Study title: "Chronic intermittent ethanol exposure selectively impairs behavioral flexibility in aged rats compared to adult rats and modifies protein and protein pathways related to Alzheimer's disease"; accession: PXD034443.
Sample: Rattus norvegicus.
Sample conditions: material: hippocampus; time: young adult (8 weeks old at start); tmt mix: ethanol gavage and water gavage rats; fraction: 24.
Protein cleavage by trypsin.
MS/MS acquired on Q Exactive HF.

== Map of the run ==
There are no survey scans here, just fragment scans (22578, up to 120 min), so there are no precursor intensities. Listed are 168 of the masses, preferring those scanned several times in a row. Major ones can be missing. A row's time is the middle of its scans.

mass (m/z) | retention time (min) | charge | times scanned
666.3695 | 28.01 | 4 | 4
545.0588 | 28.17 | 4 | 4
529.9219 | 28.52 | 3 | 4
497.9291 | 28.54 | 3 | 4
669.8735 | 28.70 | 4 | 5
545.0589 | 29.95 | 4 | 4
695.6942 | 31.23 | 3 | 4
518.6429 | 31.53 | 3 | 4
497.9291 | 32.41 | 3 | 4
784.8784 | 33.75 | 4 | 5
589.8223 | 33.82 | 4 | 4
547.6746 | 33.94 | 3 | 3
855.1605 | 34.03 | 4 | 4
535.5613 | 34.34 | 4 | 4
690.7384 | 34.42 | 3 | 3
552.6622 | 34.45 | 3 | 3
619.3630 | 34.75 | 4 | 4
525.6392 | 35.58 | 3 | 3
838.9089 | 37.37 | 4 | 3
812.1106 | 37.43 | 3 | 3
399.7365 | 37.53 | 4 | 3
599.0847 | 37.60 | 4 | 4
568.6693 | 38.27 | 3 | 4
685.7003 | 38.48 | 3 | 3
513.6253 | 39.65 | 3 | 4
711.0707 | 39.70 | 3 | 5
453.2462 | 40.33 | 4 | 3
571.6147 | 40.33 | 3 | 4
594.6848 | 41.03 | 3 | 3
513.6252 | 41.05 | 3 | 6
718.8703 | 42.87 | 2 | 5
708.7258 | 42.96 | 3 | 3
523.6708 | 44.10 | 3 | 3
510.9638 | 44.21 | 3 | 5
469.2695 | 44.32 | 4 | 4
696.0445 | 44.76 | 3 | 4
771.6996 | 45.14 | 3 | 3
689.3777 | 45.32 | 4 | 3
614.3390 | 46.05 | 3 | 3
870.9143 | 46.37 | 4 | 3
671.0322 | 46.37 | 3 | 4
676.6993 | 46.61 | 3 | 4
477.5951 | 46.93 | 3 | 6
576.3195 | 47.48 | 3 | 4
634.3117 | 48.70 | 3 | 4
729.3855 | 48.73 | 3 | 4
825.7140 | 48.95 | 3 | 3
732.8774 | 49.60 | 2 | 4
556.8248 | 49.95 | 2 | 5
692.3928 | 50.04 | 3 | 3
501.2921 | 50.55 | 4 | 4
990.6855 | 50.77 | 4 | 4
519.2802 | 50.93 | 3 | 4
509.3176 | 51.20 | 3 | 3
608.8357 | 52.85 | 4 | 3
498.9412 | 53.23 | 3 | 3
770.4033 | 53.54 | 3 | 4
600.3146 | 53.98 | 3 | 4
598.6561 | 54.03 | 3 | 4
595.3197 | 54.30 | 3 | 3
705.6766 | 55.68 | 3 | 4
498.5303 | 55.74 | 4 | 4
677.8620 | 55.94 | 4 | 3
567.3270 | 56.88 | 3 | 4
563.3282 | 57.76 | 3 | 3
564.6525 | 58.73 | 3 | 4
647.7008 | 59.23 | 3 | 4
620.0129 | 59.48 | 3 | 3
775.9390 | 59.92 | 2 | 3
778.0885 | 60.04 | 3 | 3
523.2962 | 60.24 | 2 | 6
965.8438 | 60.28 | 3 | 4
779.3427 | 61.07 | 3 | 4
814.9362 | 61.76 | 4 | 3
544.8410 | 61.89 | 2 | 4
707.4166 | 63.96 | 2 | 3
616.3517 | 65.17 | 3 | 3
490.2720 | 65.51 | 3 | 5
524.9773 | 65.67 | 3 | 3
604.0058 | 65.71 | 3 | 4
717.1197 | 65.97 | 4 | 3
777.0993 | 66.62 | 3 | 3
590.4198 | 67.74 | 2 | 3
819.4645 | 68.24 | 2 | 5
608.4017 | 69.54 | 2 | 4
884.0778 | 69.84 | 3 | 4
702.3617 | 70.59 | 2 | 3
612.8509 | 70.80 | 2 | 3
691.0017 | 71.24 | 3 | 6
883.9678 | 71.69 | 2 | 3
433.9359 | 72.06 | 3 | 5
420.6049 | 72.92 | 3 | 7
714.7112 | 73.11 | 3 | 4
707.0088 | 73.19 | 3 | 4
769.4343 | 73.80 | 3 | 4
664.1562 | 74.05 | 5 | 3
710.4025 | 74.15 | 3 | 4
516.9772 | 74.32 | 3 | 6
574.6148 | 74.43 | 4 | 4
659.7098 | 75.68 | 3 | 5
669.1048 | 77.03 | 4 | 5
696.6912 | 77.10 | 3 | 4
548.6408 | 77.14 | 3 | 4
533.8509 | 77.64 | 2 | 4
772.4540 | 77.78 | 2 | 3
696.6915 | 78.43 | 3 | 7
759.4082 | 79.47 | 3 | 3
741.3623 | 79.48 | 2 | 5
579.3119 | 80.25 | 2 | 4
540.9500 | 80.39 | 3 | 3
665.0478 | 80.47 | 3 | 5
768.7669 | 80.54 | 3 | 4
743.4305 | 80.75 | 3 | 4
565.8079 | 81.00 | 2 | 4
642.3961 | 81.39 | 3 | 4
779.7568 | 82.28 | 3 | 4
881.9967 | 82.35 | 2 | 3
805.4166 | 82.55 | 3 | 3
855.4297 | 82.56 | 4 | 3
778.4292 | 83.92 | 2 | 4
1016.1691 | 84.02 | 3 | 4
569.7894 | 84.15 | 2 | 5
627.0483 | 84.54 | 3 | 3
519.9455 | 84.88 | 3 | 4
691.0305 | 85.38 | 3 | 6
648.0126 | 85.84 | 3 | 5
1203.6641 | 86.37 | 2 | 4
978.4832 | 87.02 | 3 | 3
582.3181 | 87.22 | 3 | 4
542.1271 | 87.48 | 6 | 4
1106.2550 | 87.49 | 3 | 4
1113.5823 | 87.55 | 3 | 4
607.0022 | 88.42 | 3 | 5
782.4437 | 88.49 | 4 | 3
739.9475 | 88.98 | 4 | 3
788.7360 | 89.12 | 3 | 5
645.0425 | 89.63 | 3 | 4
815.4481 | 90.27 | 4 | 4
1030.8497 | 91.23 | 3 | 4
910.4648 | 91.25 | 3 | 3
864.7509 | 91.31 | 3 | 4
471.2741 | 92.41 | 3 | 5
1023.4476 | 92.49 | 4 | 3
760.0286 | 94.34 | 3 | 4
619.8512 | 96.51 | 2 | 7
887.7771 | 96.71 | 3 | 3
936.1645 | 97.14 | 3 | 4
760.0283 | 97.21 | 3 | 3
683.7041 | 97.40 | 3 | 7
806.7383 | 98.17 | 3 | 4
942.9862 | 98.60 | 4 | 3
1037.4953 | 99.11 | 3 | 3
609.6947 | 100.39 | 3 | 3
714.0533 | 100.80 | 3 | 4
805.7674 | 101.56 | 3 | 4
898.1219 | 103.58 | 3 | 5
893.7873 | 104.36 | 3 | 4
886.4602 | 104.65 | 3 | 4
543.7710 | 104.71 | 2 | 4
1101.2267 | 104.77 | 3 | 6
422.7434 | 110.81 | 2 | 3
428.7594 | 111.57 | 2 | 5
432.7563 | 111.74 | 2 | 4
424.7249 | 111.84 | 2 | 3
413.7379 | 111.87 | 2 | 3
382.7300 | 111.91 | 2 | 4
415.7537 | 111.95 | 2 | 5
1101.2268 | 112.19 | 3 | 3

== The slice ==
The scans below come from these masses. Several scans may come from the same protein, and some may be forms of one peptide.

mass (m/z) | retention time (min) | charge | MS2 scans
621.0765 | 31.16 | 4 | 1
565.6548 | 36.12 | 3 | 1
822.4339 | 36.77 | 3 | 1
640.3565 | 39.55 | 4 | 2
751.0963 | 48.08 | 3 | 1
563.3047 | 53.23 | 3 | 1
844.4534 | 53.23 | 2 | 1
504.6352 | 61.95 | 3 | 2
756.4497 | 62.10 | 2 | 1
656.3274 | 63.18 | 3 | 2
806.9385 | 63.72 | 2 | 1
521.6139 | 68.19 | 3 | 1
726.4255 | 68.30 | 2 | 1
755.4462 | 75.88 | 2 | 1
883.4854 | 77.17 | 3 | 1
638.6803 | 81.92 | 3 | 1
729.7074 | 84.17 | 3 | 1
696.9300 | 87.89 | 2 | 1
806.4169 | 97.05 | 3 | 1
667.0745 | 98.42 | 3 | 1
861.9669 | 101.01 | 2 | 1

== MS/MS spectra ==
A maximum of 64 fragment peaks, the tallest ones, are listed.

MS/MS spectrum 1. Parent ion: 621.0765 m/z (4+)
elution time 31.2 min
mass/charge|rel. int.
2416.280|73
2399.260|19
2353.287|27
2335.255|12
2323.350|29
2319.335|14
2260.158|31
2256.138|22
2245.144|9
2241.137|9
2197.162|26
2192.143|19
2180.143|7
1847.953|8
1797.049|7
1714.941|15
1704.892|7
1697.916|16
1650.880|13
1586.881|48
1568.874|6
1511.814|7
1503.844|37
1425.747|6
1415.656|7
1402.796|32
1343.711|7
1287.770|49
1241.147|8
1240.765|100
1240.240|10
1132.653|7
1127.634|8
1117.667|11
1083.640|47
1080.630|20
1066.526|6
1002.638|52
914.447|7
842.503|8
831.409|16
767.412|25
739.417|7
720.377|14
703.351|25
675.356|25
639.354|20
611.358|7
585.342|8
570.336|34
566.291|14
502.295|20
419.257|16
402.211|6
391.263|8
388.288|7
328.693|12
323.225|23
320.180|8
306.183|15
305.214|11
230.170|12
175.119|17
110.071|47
Best hit: (tmtpro)-NM(ox)HQM(ox)TDGLDK(tmtpro)PGQIR
Estimated confidence: 99%
Fragment ions:
- y6, 1002.638
- y9, 1287.770
- y12-CH4SO, 1586.881
- immonium H, 110.071
- y11, 1503.844
- y5, 570.336
- y10, 1402.796
- a3, 675.356
- b4-CH4SO, 767.412
- b3, 703.351
- b2-CH4SO, 502.295
- b3-CH4SO, 639.354
- y1, 175.119
- b1, 419.257
- b4, 831.409
- y13-CH4SO, 1714.941
- b2, 566.291
- y12, 1650.880
- y7, 1117.667
- intact tag, 305.214
- precursor++, 1241.147
- a1, 391.263
- b11-CH4SO, 1847.953
- b5-CH4SO, 914.447
- b10-CH4SO, 1415.656

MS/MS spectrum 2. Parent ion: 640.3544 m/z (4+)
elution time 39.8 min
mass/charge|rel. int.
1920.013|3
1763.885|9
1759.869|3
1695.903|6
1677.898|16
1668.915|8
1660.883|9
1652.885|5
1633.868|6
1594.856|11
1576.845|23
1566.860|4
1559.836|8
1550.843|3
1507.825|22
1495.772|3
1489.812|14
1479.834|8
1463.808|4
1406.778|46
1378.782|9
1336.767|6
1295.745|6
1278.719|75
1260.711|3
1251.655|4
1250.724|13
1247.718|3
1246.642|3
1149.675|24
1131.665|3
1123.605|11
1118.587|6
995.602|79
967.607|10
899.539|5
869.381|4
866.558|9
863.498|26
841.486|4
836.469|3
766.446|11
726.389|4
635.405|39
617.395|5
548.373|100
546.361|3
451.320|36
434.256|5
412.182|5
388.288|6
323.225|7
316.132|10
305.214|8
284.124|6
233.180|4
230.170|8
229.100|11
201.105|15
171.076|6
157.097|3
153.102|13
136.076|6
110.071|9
Best hit: (tmtpro)-EK(tmtpro)EPGEQTSTPMSPK(tmtpro)
Estimated confidence: 99%
Fragment ions:
- y2, 548.373
- b3, 995.602
- b6, 1278.719
- b7, 1406.778
- y3, 635.405
- y1, 451.320
- y5, 863.498
- b5, 1149.675
- b9-H2O, 1576.845
- b8, 1507.825
- b10-H2O, 1677.898
- int PM-CO, 201.105
- b8-H2O, 1489.812
- a6, 1250.724
- y4, 766.446
- int PM, 229.100
- b9, 1594.856
- int PMS, 316.132
- a3, 967.607
- b2, 866.558
- a7, 1378.782
- intact tag, 305.214
- a8, 1479.834
- int EPG, 284.124
- b10, 1695.903
- y3-H2O, 617.395
- b1, 434.256
- int PGEQ, 412.182
- a9, 1566.860
- b5-H2O, 1131.665
- b6-H2O, 1260.711

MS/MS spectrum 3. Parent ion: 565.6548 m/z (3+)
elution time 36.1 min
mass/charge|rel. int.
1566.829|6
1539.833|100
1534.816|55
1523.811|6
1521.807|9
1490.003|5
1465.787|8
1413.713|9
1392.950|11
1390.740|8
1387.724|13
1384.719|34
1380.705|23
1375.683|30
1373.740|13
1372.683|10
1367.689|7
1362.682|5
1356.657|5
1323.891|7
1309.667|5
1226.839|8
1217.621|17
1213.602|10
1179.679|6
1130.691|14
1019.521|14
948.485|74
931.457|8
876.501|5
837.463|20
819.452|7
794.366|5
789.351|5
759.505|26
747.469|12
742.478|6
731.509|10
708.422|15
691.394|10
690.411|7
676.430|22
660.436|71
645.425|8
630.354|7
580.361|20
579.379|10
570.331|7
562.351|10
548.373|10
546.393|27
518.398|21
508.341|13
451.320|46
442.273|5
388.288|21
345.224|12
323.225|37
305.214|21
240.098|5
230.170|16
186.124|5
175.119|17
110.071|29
Best hit: (tmtpro)-RGEWDAPAGK(tmtpro)
Estimated confidence: 99%
Fragment ions:
- b5, 948.485
- y1, 451.320
- y4, 676.430
- intact tag, 305.214
- y9-NH3, 1217.621
- b6, 1019.521
- y2, 508.341
- y5, 747.469
- y3, 579.379
- y3-NH3, 562.351
- b5-NH3, 931.457
- b3-NH3, 630.354

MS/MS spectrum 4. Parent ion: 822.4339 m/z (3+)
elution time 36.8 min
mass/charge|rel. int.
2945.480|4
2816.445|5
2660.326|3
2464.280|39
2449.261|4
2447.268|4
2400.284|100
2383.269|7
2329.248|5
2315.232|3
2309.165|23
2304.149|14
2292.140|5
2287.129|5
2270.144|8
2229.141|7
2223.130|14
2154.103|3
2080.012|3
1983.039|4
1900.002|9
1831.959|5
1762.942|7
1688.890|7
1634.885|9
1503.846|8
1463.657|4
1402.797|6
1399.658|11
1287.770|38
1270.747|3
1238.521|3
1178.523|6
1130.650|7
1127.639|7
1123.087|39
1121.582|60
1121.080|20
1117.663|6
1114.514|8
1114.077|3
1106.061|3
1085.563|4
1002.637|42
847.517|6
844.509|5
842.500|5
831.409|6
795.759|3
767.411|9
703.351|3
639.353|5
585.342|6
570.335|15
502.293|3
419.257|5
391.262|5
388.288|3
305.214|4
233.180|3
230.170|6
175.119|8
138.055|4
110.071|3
Against scan 1, the neutral mass is about 16.00 Da lighter. Recurring here: scan 1's b4, y1, y5, y6, y7, y9, y10 and y11. Moved by the same mass: that scan's y12 to 1634.885.
Best hit: (tmtpro)-NM(ox)HQMTDGLDK(tmtpro)PGQIR
Estimated confidence: 99%
Fragment ions:
- y6, 1002.637
- y9, 1287.770
- y5, 570.335
- b10-CH4SO, 1399.658
- y12, 1634.885
- y14, 1900.002
- b4-CH4SO, 767.411
- y11, 1503.846
- y1, 175.119
- y13, 1762.942
- b4, 831.409
- y10, 1402.797
- y7, 1117.663
- b7, 1178.523
- b11-CH4SO, 1831.959
- b1, 419.257
- b3-CH4SO, 639.353
- a1, 391.262
- y15-CH4SO, 1983.039
- intact tag, 305.214
- b10, 1463.657
- b2-CH4SO, 502.293
- b3, 703.351
- immonium H, 110.071
- y9-NH3, 1270.747

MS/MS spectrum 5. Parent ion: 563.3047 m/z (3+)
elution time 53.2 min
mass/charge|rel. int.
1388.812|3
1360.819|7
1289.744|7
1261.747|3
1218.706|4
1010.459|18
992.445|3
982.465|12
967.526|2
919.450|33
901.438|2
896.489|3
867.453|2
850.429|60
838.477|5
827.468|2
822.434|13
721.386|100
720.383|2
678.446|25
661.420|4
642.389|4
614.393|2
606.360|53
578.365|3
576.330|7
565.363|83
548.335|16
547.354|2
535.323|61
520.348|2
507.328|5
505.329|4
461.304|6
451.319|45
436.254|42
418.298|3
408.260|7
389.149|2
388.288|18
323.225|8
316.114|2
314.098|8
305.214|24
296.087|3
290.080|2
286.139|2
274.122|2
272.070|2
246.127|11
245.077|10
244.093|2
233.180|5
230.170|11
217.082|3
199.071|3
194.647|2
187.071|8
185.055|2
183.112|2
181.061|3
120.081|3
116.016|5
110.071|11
Best hit: (tmtpro)-MVADEC(cam)LNK(tmtpro)
Estimated confidence: 99%
Fragment ions:
- b4, 721.386
- y2, 565.363
- b2, 535.323
- b5, 850.429
- b3, 606.360
- y1, 451.319
- b1, 436.254
- y3, 678.446
- intact tag, 305.214
- b6, 1010.459
- y2-NH3, 548.335
- a5, 822.434
- a6, 982.465
- int C(cam)L-CO, 246.127
- int DE, 245.077
- int AD, 187.071
- a1, 408.260
- a2, 507.328
- y4, 838.477
- y3-NH3, 661.420
- int DE-CO, 217.082
- a3, 578.365
- b6-H2O, 992.445
- y5, 967.526
- int C(cam)L, 274.122
- int VAD, 286.139
- y2-H2O, 547.354
- int EC(cam), 290.080
- int ADE, 316.114
- int EC(cam)-H2O, 272.070

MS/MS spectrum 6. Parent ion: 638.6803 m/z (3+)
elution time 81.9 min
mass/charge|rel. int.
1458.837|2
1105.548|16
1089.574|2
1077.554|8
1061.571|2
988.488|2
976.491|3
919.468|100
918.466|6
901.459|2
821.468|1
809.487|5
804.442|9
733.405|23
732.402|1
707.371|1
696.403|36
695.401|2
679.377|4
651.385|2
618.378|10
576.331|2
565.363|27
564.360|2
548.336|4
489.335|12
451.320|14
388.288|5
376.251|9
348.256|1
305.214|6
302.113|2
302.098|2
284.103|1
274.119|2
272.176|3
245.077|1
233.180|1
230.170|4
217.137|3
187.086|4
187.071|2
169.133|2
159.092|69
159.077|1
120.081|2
Best hit: (tmtpro)-AIEDADWIMNK(tmtpro)
Estimated confidence: 99%
Fragment ions:
- b6, 919.468
- immonium W, 159.092
- y3, 696.403
- y2, 565.363
- b4, 733.405
- b7, 1105.548
- y1, 451.320
- b2, 489.335
- b3, 618.378
- b1, 376.251
- b5, 804.442
- a7, 1077.554
- intact tag, 305.214
- y4, 809.487
- y2-NH3, 548.336
- y3-NH3, 679.377
- int DW-CO, 274.119
- int DW, 302.113
- int DA, 187.071
- b6-H2O, 901.459
- int DAD, 302.098
- int ED, 245.077
- a1, 348.256
- int DA-CO, 159.077

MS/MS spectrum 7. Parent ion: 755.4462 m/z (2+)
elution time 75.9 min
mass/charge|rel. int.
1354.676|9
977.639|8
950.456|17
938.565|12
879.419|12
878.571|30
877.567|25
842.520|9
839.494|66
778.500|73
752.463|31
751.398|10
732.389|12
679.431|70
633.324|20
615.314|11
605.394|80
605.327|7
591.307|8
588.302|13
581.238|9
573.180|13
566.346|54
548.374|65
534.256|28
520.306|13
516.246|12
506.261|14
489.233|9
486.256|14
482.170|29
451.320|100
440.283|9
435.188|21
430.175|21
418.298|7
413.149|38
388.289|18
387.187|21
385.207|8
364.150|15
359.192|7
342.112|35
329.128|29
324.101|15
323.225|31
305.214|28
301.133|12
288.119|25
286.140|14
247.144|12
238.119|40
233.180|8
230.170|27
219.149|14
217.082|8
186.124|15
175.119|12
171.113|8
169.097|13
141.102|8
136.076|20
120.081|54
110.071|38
Best hit: VFTDAVVVLDK(tmtpro)
Estimated confidence: 99%
Fragment ions:
- y1, 451.320
- y4, 778.500
- y3, 679.431
- y2, 566.346
- immonium F, 120.081
- intact tag, 305.214
- b5, 534.256
- y5, 877.567
- int TDA, 288.119
- int FTDA, 435.188
- int TDAV, 387.187
- b6, 633.324
- int FTD, 364.150
- a5, 506.261
- a2, 219.149
- int DAV, 286.140
- b2, 247.144
- b5-H2O, 516.246
- b7, 732.389
- b6-H2O, 615.314
- int DAVV, 385.207
- a6, 605.327

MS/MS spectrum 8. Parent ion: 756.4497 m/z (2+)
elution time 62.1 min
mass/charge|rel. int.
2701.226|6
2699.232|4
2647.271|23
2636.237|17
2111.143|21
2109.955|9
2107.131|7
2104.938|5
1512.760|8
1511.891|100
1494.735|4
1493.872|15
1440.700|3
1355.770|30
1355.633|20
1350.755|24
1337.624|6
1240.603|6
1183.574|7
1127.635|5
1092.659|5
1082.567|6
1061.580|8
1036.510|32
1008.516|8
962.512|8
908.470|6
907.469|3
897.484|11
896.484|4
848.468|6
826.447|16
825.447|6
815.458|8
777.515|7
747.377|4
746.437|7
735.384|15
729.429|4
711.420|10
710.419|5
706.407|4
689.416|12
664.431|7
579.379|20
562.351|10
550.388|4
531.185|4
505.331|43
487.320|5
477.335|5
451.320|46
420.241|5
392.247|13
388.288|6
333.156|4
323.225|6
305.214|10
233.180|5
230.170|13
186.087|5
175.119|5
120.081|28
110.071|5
Best hit: (tmtpro)-DSLDINVK(tmtpro)
Estimated confidence: 99%
Fragment ions:
- precursor, 1511.891
- y1, 451.320
- b4, 735.384
- a1, 392.247
- intact tag, 305.214
- b6, 962.512
- b7, 1061.580
- y4, 777.515
- y3, 664.431
- b5, 848.468
- b1, 420.241
- y7, 1092.659
- y2, 550.388

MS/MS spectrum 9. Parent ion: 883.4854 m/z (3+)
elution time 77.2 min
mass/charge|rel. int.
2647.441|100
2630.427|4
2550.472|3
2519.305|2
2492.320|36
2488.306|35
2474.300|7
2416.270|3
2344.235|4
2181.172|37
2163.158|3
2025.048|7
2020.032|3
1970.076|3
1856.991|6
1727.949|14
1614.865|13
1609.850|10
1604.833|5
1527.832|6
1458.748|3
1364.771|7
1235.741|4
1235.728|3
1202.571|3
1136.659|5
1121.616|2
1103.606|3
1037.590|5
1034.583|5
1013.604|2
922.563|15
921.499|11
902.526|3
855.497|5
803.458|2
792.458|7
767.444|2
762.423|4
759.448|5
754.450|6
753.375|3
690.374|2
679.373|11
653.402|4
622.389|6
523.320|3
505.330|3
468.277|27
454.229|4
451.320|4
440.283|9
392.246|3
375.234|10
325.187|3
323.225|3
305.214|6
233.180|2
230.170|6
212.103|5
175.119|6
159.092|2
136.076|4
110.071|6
Best hit: (tmtpro)-YPNIELSYEVVDK(tmtpro)DSIR
Estimated confidence: 99%
Fragment ions:
- y16, 2181.172
- b1, 468.277
- y5, 922.563
- y12, 1727.949
- y11, 1614.865
- b3, 679.373
- b5, 921.499
- y3, 375.234
- a1, 440.283
- b4, 792.458
- y9, 1364.771
- intact tag, 305.214
- y13, 1856.991
- y1, 175.119
- y10, 1527.832
- int PN, 212.103
- y6, 1037.590
- y7, 1136.659
- b6, 1034.583
- immonium Y, 136.076
- int PNIE, 454.229
- b15-NH3, 2344.235
- b7-H2O, 1103.606
- y14, 1970.076
- y16-H2O, 2163.158
- y8, 1235.728
- int PNI, 325.187
- b7, 1121.616

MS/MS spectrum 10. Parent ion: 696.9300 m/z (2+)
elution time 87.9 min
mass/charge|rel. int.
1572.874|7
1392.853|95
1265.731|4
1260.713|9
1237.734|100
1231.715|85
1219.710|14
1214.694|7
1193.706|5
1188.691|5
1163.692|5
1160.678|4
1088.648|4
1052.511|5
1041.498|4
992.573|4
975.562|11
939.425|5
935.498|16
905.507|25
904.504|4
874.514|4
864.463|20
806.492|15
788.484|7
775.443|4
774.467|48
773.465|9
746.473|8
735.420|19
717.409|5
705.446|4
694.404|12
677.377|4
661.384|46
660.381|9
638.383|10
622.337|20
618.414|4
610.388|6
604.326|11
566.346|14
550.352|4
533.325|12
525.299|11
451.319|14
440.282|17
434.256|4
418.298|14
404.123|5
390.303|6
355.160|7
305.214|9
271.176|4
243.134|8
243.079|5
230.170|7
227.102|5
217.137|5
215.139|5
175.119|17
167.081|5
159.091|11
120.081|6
Best hit: (tmtpro)-LTVSTWLLR
Estimated confidence: 90%
Fragment ions:
- precursor, 1392.853
- y1, 175.119
- b5, 806.492
- b1, 418.298
- y8, 975.562
- immonium W, 159.091
- intact tag, 305.214
- b5-H2O, 788.484
- a1, 390.303
- b6, 992.573
- y7, 874.514
- y6, 775.443
- b4, 705.446
- b3, 618.414
- y2-NH3, 271.176

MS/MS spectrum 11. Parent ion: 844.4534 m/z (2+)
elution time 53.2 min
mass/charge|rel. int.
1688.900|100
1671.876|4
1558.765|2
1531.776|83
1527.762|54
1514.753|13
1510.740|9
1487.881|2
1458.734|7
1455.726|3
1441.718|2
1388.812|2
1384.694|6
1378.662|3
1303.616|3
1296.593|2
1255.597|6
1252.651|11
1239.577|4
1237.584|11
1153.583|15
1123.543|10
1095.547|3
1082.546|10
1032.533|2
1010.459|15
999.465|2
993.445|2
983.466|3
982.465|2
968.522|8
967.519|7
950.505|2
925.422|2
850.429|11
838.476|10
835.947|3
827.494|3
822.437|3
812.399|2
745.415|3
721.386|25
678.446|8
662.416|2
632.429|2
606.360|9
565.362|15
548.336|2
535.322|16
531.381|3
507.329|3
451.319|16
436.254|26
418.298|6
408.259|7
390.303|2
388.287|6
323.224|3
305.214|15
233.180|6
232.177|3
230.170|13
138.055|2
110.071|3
Same neutral mass as scan 5, at another charge and at about the same time. The peaks in common include that scan's b4, b5, b6, y1, y2, y3, y4 and y5.
Best hit: (tmtpro)-MVADEC(cam)LNK(tmtpro)
Estimated confidence: 99%
Fragment ions:
- b1, 436.254
- b4, 721.386
- b2, 535.322
- y1, 451.319
- intact tag, 305.214
- b6, 1010.459
- y7, 1153.583
- y2, 565.362
- b5, 850.429
- b8, 1237.584
- y8, 1252.651
- b7, 1123.543
- y4, 838.476
- y6, 1082.546
- b3, 606.360
- y5 13C, 968.522
- y3, 678.446
- y5, 967.519
- a1, 408.259
- a2, 507.329
- a7, 1095.547
- a5, 822.437
- precursor-NH3++, 835.947
- a6, 982.465
- y2-NH3, 548.336

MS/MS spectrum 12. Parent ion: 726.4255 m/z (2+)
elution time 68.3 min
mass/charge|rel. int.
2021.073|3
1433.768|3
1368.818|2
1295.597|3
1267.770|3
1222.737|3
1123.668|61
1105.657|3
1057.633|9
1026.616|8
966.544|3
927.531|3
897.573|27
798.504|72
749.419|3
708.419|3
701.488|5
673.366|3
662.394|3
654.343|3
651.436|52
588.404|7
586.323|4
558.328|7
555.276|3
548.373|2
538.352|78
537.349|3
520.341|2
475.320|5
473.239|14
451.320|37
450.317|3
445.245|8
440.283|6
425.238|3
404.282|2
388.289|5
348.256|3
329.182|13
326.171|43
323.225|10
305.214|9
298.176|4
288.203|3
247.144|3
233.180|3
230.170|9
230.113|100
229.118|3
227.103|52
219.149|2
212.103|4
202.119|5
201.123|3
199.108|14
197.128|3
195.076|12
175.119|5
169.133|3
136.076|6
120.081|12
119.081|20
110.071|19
Best hit: TQVPEVFLSK(tmtpro)
Estimated confidence: 99%
Fragment ions:
- b2, 230.113
- y2, 538.352
- y4, 798.504
- y7, 1123.668
- int PE, 227.103
- y3, 651.436
- int VPE, 326.171
- y1, 451.320
- y5, 897.573
- int PEVF, 473.239
- int PE-CO, 199.108
- b3, 329.182
- immonium F, 120.081
- intact tag, 305.214
- y6, 1026.616
- y5-H2O++, 440.283
- a2, 202.119
- int PEVFL, 586.323
- b2-H2O, 212.103
- int VPEV, 425.238
- b5, 555.276
- b6, 654.343
- int VF, 247.144
- int LS, 201.123
- y8, 1222.737
- int EV, 229.118
- int VP, 197.128
- y7-H2O, 1105.657
- int VP-CO, 169.133
- int VF-CO, 219.149
- y2-H2O, 520.341

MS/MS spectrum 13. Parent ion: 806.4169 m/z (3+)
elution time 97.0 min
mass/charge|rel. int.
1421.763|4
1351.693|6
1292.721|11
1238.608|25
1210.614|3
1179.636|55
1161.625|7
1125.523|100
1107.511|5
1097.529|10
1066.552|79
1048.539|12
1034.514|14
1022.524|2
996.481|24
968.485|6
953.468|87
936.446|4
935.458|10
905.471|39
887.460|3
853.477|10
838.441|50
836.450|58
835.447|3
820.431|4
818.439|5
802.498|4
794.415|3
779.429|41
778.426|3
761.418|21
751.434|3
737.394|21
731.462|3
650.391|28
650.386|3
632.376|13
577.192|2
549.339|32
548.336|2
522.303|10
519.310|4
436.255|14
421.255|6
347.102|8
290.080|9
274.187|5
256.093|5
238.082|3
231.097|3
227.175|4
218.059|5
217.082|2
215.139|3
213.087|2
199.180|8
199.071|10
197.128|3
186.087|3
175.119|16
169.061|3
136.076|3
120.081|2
Best hit: (tmtpro)-MITEGC(cam)EILLDTSQTFVR
Estimated confidence: 99%
Fragment ions:
- b7, 1125.523
- y8, 953.468
- y9, 1066.552
- b5, 836.450
- y10, 1179.636
- y7, 838.441
- b4, 779.429
- b2, 549.339
- b8, 1238.608
- b6, 996.481
- b4-H2O, 761.418
- y6, 737.394
- y1, 175.119
- b1, 436.255
- b3-H2O, 632.376
- y9-H2O, 1048.539
- y11, 1292.721
- int DT-H2O, 199.071
- y8-H2O, 935.458
- a7, 1097.529
- y4, 522.303
- int C(cam)E, 290.080
- int EGC(cam), 347.102
- int IL-CO, 199.180
- y10-H2O, 1161.625
- y3, 421.255
- b9, 1351.693
- a6, 968.485
- y2, 274.187
- b5-H2O, 818.439
- int GC(cam), 218.059
- b7-H2O, 1107.511
- int IL, 227.175
- y12, 1421.763
- y8-NH3, 936.446
- y7-H2O, 820.431
- a8, 1210.614
- b3, 650.386
- int IT-H2O, 197.128
- int IT, 215.139
- int TE, 231.097
- a4, 751.434
- int TE-H2O, 213.087
- int DT, 217.082
- immonium F, 120.081

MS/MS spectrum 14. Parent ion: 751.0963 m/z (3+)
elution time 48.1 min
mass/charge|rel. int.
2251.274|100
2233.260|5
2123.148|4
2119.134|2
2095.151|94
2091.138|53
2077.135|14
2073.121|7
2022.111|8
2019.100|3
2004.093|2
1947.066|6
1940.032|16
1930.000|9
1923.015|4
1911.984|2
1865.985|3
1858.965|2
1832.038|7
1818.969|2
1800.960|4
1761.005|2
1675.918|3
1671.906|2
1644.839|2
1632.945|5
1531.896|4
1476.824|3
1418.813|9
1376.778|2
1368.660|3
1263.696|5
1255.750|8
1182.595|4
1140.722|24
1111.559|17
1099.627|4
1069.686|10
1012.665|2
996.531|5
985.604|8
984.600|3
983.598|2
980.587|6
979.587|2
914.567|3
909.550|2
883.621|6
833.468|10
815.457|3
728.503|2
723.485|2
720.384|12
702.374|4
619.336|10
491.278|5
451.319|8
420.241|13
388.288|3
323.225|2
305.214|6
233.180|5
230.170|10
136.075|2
Best hit: (tmtpro)-DAQTLYDAGEK(tmtpro)K(tmtpro)
Estimated confidence: 99%
Fragment ions:
- precursor, 2251.274
- y5, 1140.722
- b7, 1111.559
- b1, 420.241
- b4, 720.384
- b5, 833.468
- b3, 619.336
- y4, 1069.686
- y7, 1418.813
- y1, 451.319
- y6, 1255.750
- y11, 1832.038
- y2, 883.621
- intact tag, 305.214
- b6, 996.531
- y9, 1632.945
- b2, 491.278
- b11, 1800.960
- y8, 1531.896
- b4-H2O, 702.374
- b8, 1182.595
- b5-H2O, 815.457
- b10, 1368.660
- y3, 1012.665
- immonium Y, 136.075
- y10, 1761.005

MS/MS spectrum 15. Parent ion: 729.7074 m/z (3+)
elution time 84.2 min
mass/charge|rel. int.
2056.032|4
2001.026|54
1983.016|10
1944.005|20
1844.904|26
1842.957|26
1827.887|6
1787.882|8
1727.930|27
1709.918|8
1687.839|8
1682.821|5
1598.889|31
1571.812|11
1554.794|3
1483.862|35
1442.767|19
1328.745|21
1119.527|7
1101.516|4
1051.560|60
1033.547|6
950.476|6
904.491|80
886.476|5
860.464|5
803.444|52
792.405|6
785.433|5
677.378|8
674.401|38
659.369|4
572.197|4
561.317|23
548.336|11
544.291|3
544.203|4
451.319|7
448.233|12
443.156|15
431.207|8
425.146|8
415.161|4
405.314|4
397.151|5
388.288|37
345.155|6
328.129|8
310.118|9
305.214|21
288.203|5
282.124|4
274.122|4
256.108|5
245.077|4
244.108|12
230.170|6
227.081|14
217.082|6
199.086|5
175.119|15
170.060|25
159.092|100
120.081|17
Best hit: WGTDEDK(tmtpro)FTEILC(cam)LR
Estimated confidence: 99%
Fragment ions:
- immonium W, 159.092
- y7, 904.491
- y8, 1051.560
- y14, 2001.026
- y6, 803.444
- y5, 674.401
- y9, 1483.862
- y10, 1598.889
- y11, 1727.930
- y12, 1842.957
- y4, 561.317
- intact tag, 305.214
- y13, 1944.005
- immonium F, 120.081
- y1, 175.119
- y3, 448.233
- b2, 244.108
- int DK(tmtpro), 548.336
- y14-H2O, 1983.016
- int EDK(tmtpro), 677.378
- y11-H2O, 1709.918
- y3-NH3, 431.207
- b7-NH3, 1119.527
- int DEDK(tmtpro), 792.405
- y8-H2O, 1033.547
- int TD, 217.082
- b3, 345.155
- y6-H2O, 785.433
- y2, 288.203
- y7-H2O, 886.476
- int EDK(tmtpro)-H2O, 659.369
- int DE, 245.077
- int LC(cam), 274.122
- y4-NH3, 544.291

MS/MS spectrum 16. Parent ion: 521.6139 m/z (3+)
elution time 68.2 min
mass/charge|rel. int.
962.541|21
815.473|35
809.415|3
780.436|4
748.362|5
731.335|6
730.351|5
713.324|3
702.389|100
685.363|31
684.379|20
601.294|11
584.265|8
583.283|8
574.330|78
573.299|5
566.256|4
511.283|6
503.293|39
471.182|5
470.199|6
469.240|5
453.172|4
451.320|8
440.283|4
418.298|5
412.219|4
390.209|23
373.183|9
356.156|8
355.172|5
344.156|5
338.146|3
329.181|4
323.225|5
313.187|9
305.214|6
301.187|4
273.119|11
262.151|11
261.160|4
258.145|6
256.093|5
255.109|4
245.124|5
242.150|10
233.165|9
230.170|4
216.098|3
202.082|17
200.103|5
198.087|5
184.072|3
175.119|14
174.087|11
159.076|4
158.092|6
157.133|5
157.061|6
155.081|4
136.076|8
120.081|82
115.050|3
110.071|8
Best hit: NSAASGLFIQAIQSR
Estimated confidence: 99%
Fragment ions:
- y6, 702.389
- immonium F, 120.081
- y5, 574.330
- y4, 503.293
- y7, 815.473
- y6-NH3, 685.363
- y3, 390.209
- y8, 962.541
- y6-H2O, 684.379
- b2, 202.082
- y1, 175.119
- y2, 262.151
- b3, 273.119
- a2, 174.087
- b7, 601.294
- int IQ, 242.150
- y3-NH3, 373.183
- int IQA, 313.187
- int LF-CO, 233.165
- b7-NH3, 584.265
- b7-H2O, 583.283
- y1-NH3, 158.092
- int SGL, 258.145
- b8-NH3, 731.335
- b6-H2O, 470.199
- b8, 748.362
- int QS-H2O, 198.087
- b8-H2O, 730.351
- b4, 344.156
- b3-NH3, 256.093
- a3, 245.124
- b6-NH3, 471.182
- a7, 573.299
- int QA, 200.103
- b3-H2O, 255.109
- int LF, 261.160
- int IQS, 329.181
- int SA, 159.076
- b2-H2O, 184.072
- int QS, 216.098

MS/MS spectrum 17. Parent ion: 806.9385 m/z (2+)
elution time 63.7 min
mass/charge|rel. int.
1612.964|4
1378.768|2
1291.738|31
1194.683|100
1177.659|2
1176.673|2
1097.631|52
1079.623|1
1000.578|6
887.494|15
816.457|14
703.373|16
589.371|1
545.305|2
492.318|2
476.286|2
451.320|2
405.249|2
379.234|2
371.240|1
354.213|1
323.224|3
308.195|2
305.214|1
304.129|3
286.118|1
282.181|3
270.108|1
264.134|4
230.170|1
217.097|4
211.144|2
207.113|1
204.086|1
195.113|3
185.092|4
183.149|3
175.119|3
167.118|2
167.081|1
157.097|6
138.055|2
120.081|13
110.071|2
Best hit: FSSPPPLAIGTSSPVR
Estimated confidence: 99%
Fragment ions:
- y12, 1194.683
- y11, 1097.631
- y13, 1291.738
- y7, 703.373
- y9, 887.494
- y8, 816.457
- immonium F, 120.081
- y10, 1000.578
- int SP-CO, 157.097
- b2-H2O, 217.097
- int SP, 185.092
- b3-H2O, 304.129
- int PP, 195.113
- y1, 175.119
- int PLA, 282.181
- int PL-CO, 183.149
- int PL, 211.144
- y12-H2O, 1176.673
- int PPLA, 379.234
- int PP-CO, 167.118
- y14, 1378.768
- y12-NH3, 1177.659
- y5, 545.305
- int PPPL, 405.249
- int PPPLA, 476.286
- int PPL, 308.195
- int PPLAI, 492.318
- y3-NH3, 354.213
- y11-H2O, 1079.623
- a2, 207.113
- y3, 371.240
- int PPPLAI, 589.371
- int SP-H2O, 167.081

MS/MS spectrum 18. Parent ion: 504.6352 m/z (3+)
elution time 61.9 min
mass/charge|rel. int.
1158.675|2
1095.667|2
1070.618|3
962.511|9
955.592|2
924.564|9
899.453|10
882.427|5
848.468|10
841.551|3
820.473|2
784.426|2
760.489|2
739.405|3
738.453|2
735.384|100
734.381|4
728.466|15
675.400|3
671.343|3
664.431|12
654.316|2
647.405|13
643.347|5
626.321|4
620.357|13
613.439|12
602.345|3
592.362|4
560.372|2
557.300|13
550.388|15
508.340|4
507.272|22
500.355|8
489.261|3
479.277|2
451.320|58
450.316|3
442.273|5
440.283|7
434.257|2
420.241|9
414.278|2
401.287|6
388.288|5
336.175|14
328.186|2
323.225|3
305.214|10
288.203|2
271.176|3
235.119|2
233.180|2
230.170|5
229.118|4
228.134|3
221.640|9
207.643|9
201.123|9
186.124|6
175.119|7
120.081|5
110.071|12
Same neutral mass as scan 8, at another charge and at about the same time. Shared peaks include that scan's b1, b4, b5, b6, y1, y2 and y3.
Best hit: (tmtpro)-DSLDINVK(tmtpro)
Estimated confidence: 99%
Fragment ions:
- b4, 735.384
- y1, 451.320
- b2, 507.272
- y2, 550.388
- b3, 620.357
- y3-NH3, 647.405
- y3, 664.431
- intact tag, 305.214
- b5, 848.468
- b1, 420.241
- int SL, 201.123
- b6, 962.511
- int LD, 229.118
- a3, 592.362
- int IN, 228.134
- b2-H2O, 489.261
- b3-H2O, 602.345
- y4-NH3, 760.489
- a2, 479.277
- a5, 820.473

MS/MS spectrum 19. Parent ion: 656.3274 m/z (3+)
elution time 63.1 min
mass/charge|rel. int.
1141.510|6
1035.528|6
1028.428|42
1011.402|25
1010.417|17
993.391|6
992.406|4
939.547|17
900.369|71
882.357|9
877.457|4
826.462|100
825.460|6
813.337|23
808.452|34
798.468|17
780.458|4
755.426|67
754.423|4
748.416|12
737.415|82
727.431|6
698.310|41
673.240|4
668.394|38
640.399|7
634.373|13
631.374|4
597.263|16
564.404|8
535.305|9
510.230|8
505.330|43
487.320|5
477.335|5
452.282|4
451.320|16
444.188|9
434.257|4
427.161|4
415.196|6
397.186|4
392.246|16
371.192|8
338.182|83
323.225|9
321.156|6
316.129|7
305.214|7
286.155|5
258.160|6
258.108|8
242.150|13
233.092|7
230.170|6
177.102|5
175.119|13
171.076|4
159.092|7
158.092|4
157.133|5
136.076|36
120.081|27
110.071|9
Best hit: (tmtpro)-SLYSAIQSDTSGDYR
Estimated confidence: 99%
Fragment ions:
- b5, 826.462
- y2, 338.182
- b4-H2O, 737.415
- y8, 900.369
- b4, 755.426
- b2, 505.330
- y9, 1028.428
- y6, 698.310
- b3, 668.394
- immonium Y, 136.076
- b5-H2O, 808.452
- y9-NH3, 1011.402
- y7, 813.337
- y9-H2O, 1010.417
- a5, 798.468
- b6, 939.547
- b1, 392.246
- y5, 597.263
- y1, 175.119
- int IQ, 242.150
- y8-H2O, 882.357
- y4, 510.230
- intact tag, 305.214
- a3, 640.399
- y10, 1141.510
- y2-NH3, 321.156
- a4, 727.431
- b2-H2O, 487.320
- a2, 477.335
- y1-NH3, 158.092

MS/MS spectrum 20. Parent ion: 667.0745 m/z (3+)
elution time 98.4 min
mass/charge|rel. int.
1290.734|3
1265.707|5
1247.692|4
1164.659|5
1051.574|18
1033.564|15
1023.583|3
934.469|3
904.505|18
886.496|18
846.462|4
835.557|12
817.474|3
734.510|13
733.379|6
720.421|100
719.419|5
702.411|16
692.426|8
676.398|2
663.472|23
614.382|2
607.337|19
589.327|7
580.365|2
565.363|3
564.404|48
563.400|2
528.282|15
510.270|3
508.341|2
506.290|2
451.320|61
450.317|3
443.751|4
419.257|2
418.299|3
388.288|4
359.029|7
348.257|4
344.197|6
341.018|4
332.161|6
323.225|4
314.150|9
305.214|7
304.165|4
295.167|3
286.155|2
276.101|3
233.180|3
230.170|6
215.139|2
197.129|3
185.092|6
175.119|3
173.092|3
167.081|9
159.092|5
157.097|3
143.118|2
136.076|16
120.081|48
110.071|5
Best hit: (tmtpro)-NSTLPSFLTAVLK(tmtpro)
Estimated confidence: 99%
Fragment ions:
- b4, 720.421
- y1, 451.320
- y2, 564.404
- immonium F, 120.081
- y3, 663.472
- b3, 607.337
- b7, 1051.574
- b6, 904.505
- b6-H2O, 886.496
- b4-H2O, 702.411
- b7-H2O, 1033.564
- y4, 734.510
- y5, 835.557
- int PS-H2O, 167.081
- int PSF-H2O, 314.150
- a4, 692.426
- intact tag, 305.214
- b3-H2O, 589.327
- int PS, 185.092
- int PSF, 332.161
- b8, 1164.659
- b9, 1265.707
- b9-H2O, 1247.692
- b5, 817.474
- int TA, 173.092
- a7, 1023.583
- int PS-CO, 157.097
- int TL-H2O, 197.129
- int TL, 215.139
- b1, 419.257
- b2, 506.290

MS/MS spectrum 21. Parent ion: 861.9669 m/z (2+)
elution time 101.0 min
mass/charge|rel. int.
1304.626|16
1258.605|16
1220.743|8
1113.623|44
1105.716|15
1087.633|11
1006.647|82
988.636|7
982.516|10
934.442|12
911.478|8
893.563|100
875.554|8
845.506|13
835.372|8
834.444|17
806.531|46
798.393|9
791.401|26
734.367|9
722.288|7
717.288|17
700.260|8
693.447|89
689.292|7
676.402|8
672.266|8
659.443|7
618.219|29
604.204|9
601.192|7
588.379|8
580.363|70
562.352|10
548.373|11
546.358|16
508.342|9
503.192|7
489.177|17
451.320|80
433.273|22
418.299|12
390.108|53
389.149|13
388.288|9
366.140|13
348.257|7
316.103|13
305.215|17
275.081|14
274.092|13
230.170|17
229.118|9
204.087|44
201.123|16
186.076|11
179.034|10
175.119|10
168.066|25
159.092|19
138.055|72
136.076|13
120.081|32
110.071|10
Best hit: no peptide assigned
Several fragments fit a peptide of similar m/z: (tmtpro)-C(cam)WFLAWNPTGTLLASC(cam)GGDR, charge 3, m/z 862.76; its peaks: y1 175.119, y7 722.288, b3 798.393, y8 835.372, b4 911.478, b5 982.516, y13 1304.626

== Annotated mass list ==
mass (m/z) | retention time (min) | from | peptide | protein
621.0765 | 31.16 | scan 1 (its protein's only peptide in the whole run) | (tmtpro)-NM(ox)HQM(ox)TDGLDK(tmtpro)PGQIR | Slc6a1 (rests on one peptide)
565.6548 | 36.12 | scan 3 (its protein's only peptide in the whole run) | (tmtpro)-RGEWDAPAGK(tmtpro) | Tnk2 (rests on one peptide)
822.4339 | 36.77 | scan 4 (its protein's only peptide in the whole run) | (tmtpro)-NM(ox)HQMTDGLDK(tmtpro)PGQIR | Slc6a1 (rests on one peptide)
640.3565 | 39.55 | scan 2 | (tmtpro)-EK(tmtpro)EPGEQTSTPMSPK(tmtpro) | Htt
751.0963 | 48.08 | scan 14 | (tmtpro)-DAQTLYDAGEK(tmtpro)K(tmtpro) | Anxa3
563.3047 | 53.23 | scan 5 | (tmtpro)-MVADEC(cam)LNK(tmtpro) | Htt
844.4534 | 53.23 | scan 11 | (tmtpro)-MVADEC(cam)LNK(tmtpro) | Htt
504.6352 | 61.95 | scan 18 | (tmtpro)-DSLDINVK(tmtpro) | Sh3gl3
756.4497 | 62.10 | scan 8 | (tmtpro)-DSLDINVK(tmtpro) | Sh3gl3
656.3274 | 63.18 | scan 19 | (tmtpro)-SLYSAIQSDTSGDYR | Anxa3
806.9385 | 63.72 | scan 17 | FSSPPPLAIGTSSPVR | Rasgrf1
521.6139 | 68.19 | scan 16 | NSAASGLFIQAIQSR | Htt
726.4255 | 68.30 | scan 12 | TQVPEVFLSK(tmtpro) | Gc
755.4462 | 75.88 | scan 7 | VFTDAVVVLDK(tmtpro) | Rasgrf1
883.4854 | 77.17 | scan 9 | (tmtpro)-YPNIELSYEVVDK(tmtpro)DSIR | Snrnp200
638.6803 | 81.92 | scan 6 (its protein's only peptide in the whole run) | (tmtpro)-AIEDADWIMNK(tmtpro) | Lyrm9 (rests on one peptide)
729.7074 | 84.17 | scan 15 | WGTDEDK(tmtpro)FTEILC(cam)LR | Anxa3
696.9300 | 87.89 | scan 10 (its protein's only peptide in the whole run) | (tmtpro)-LTVSTWLLR | Lpar1 (rests on one peptide)
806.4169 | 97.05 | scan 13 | (tmtpro)-MITEGC(cam)EILLDTSQTFVR | Rasgrf1
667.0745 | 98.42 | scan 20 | (tmtpro)-NSTLPSFLTAVLK(tmtpro) | Htt
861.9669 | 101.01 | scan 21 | unlabelled | -

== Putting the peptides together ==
- Scans 2, 5, 11, 16 and 20: 4 peptides of Huntingtin (Htt, P51111). These scans cover residues 115-123, 1158-1172, 1916-1930 and 2349-2361 of its 3110 residues.
- Scans 7, 13 and 17: 3 peptides of Ras-specific guanine nucleotide-releasing factor 1 (Rasgrf1, P28818). These scans cover residues 442-459, 665-675 and 719-734 of its 1244 residues.
- Scans 14, 15 and 19: 3 peptides of Annexin A3 (Anxa3, P14669). These scans cover residues 179-205 and 299-313 of its 324 residues.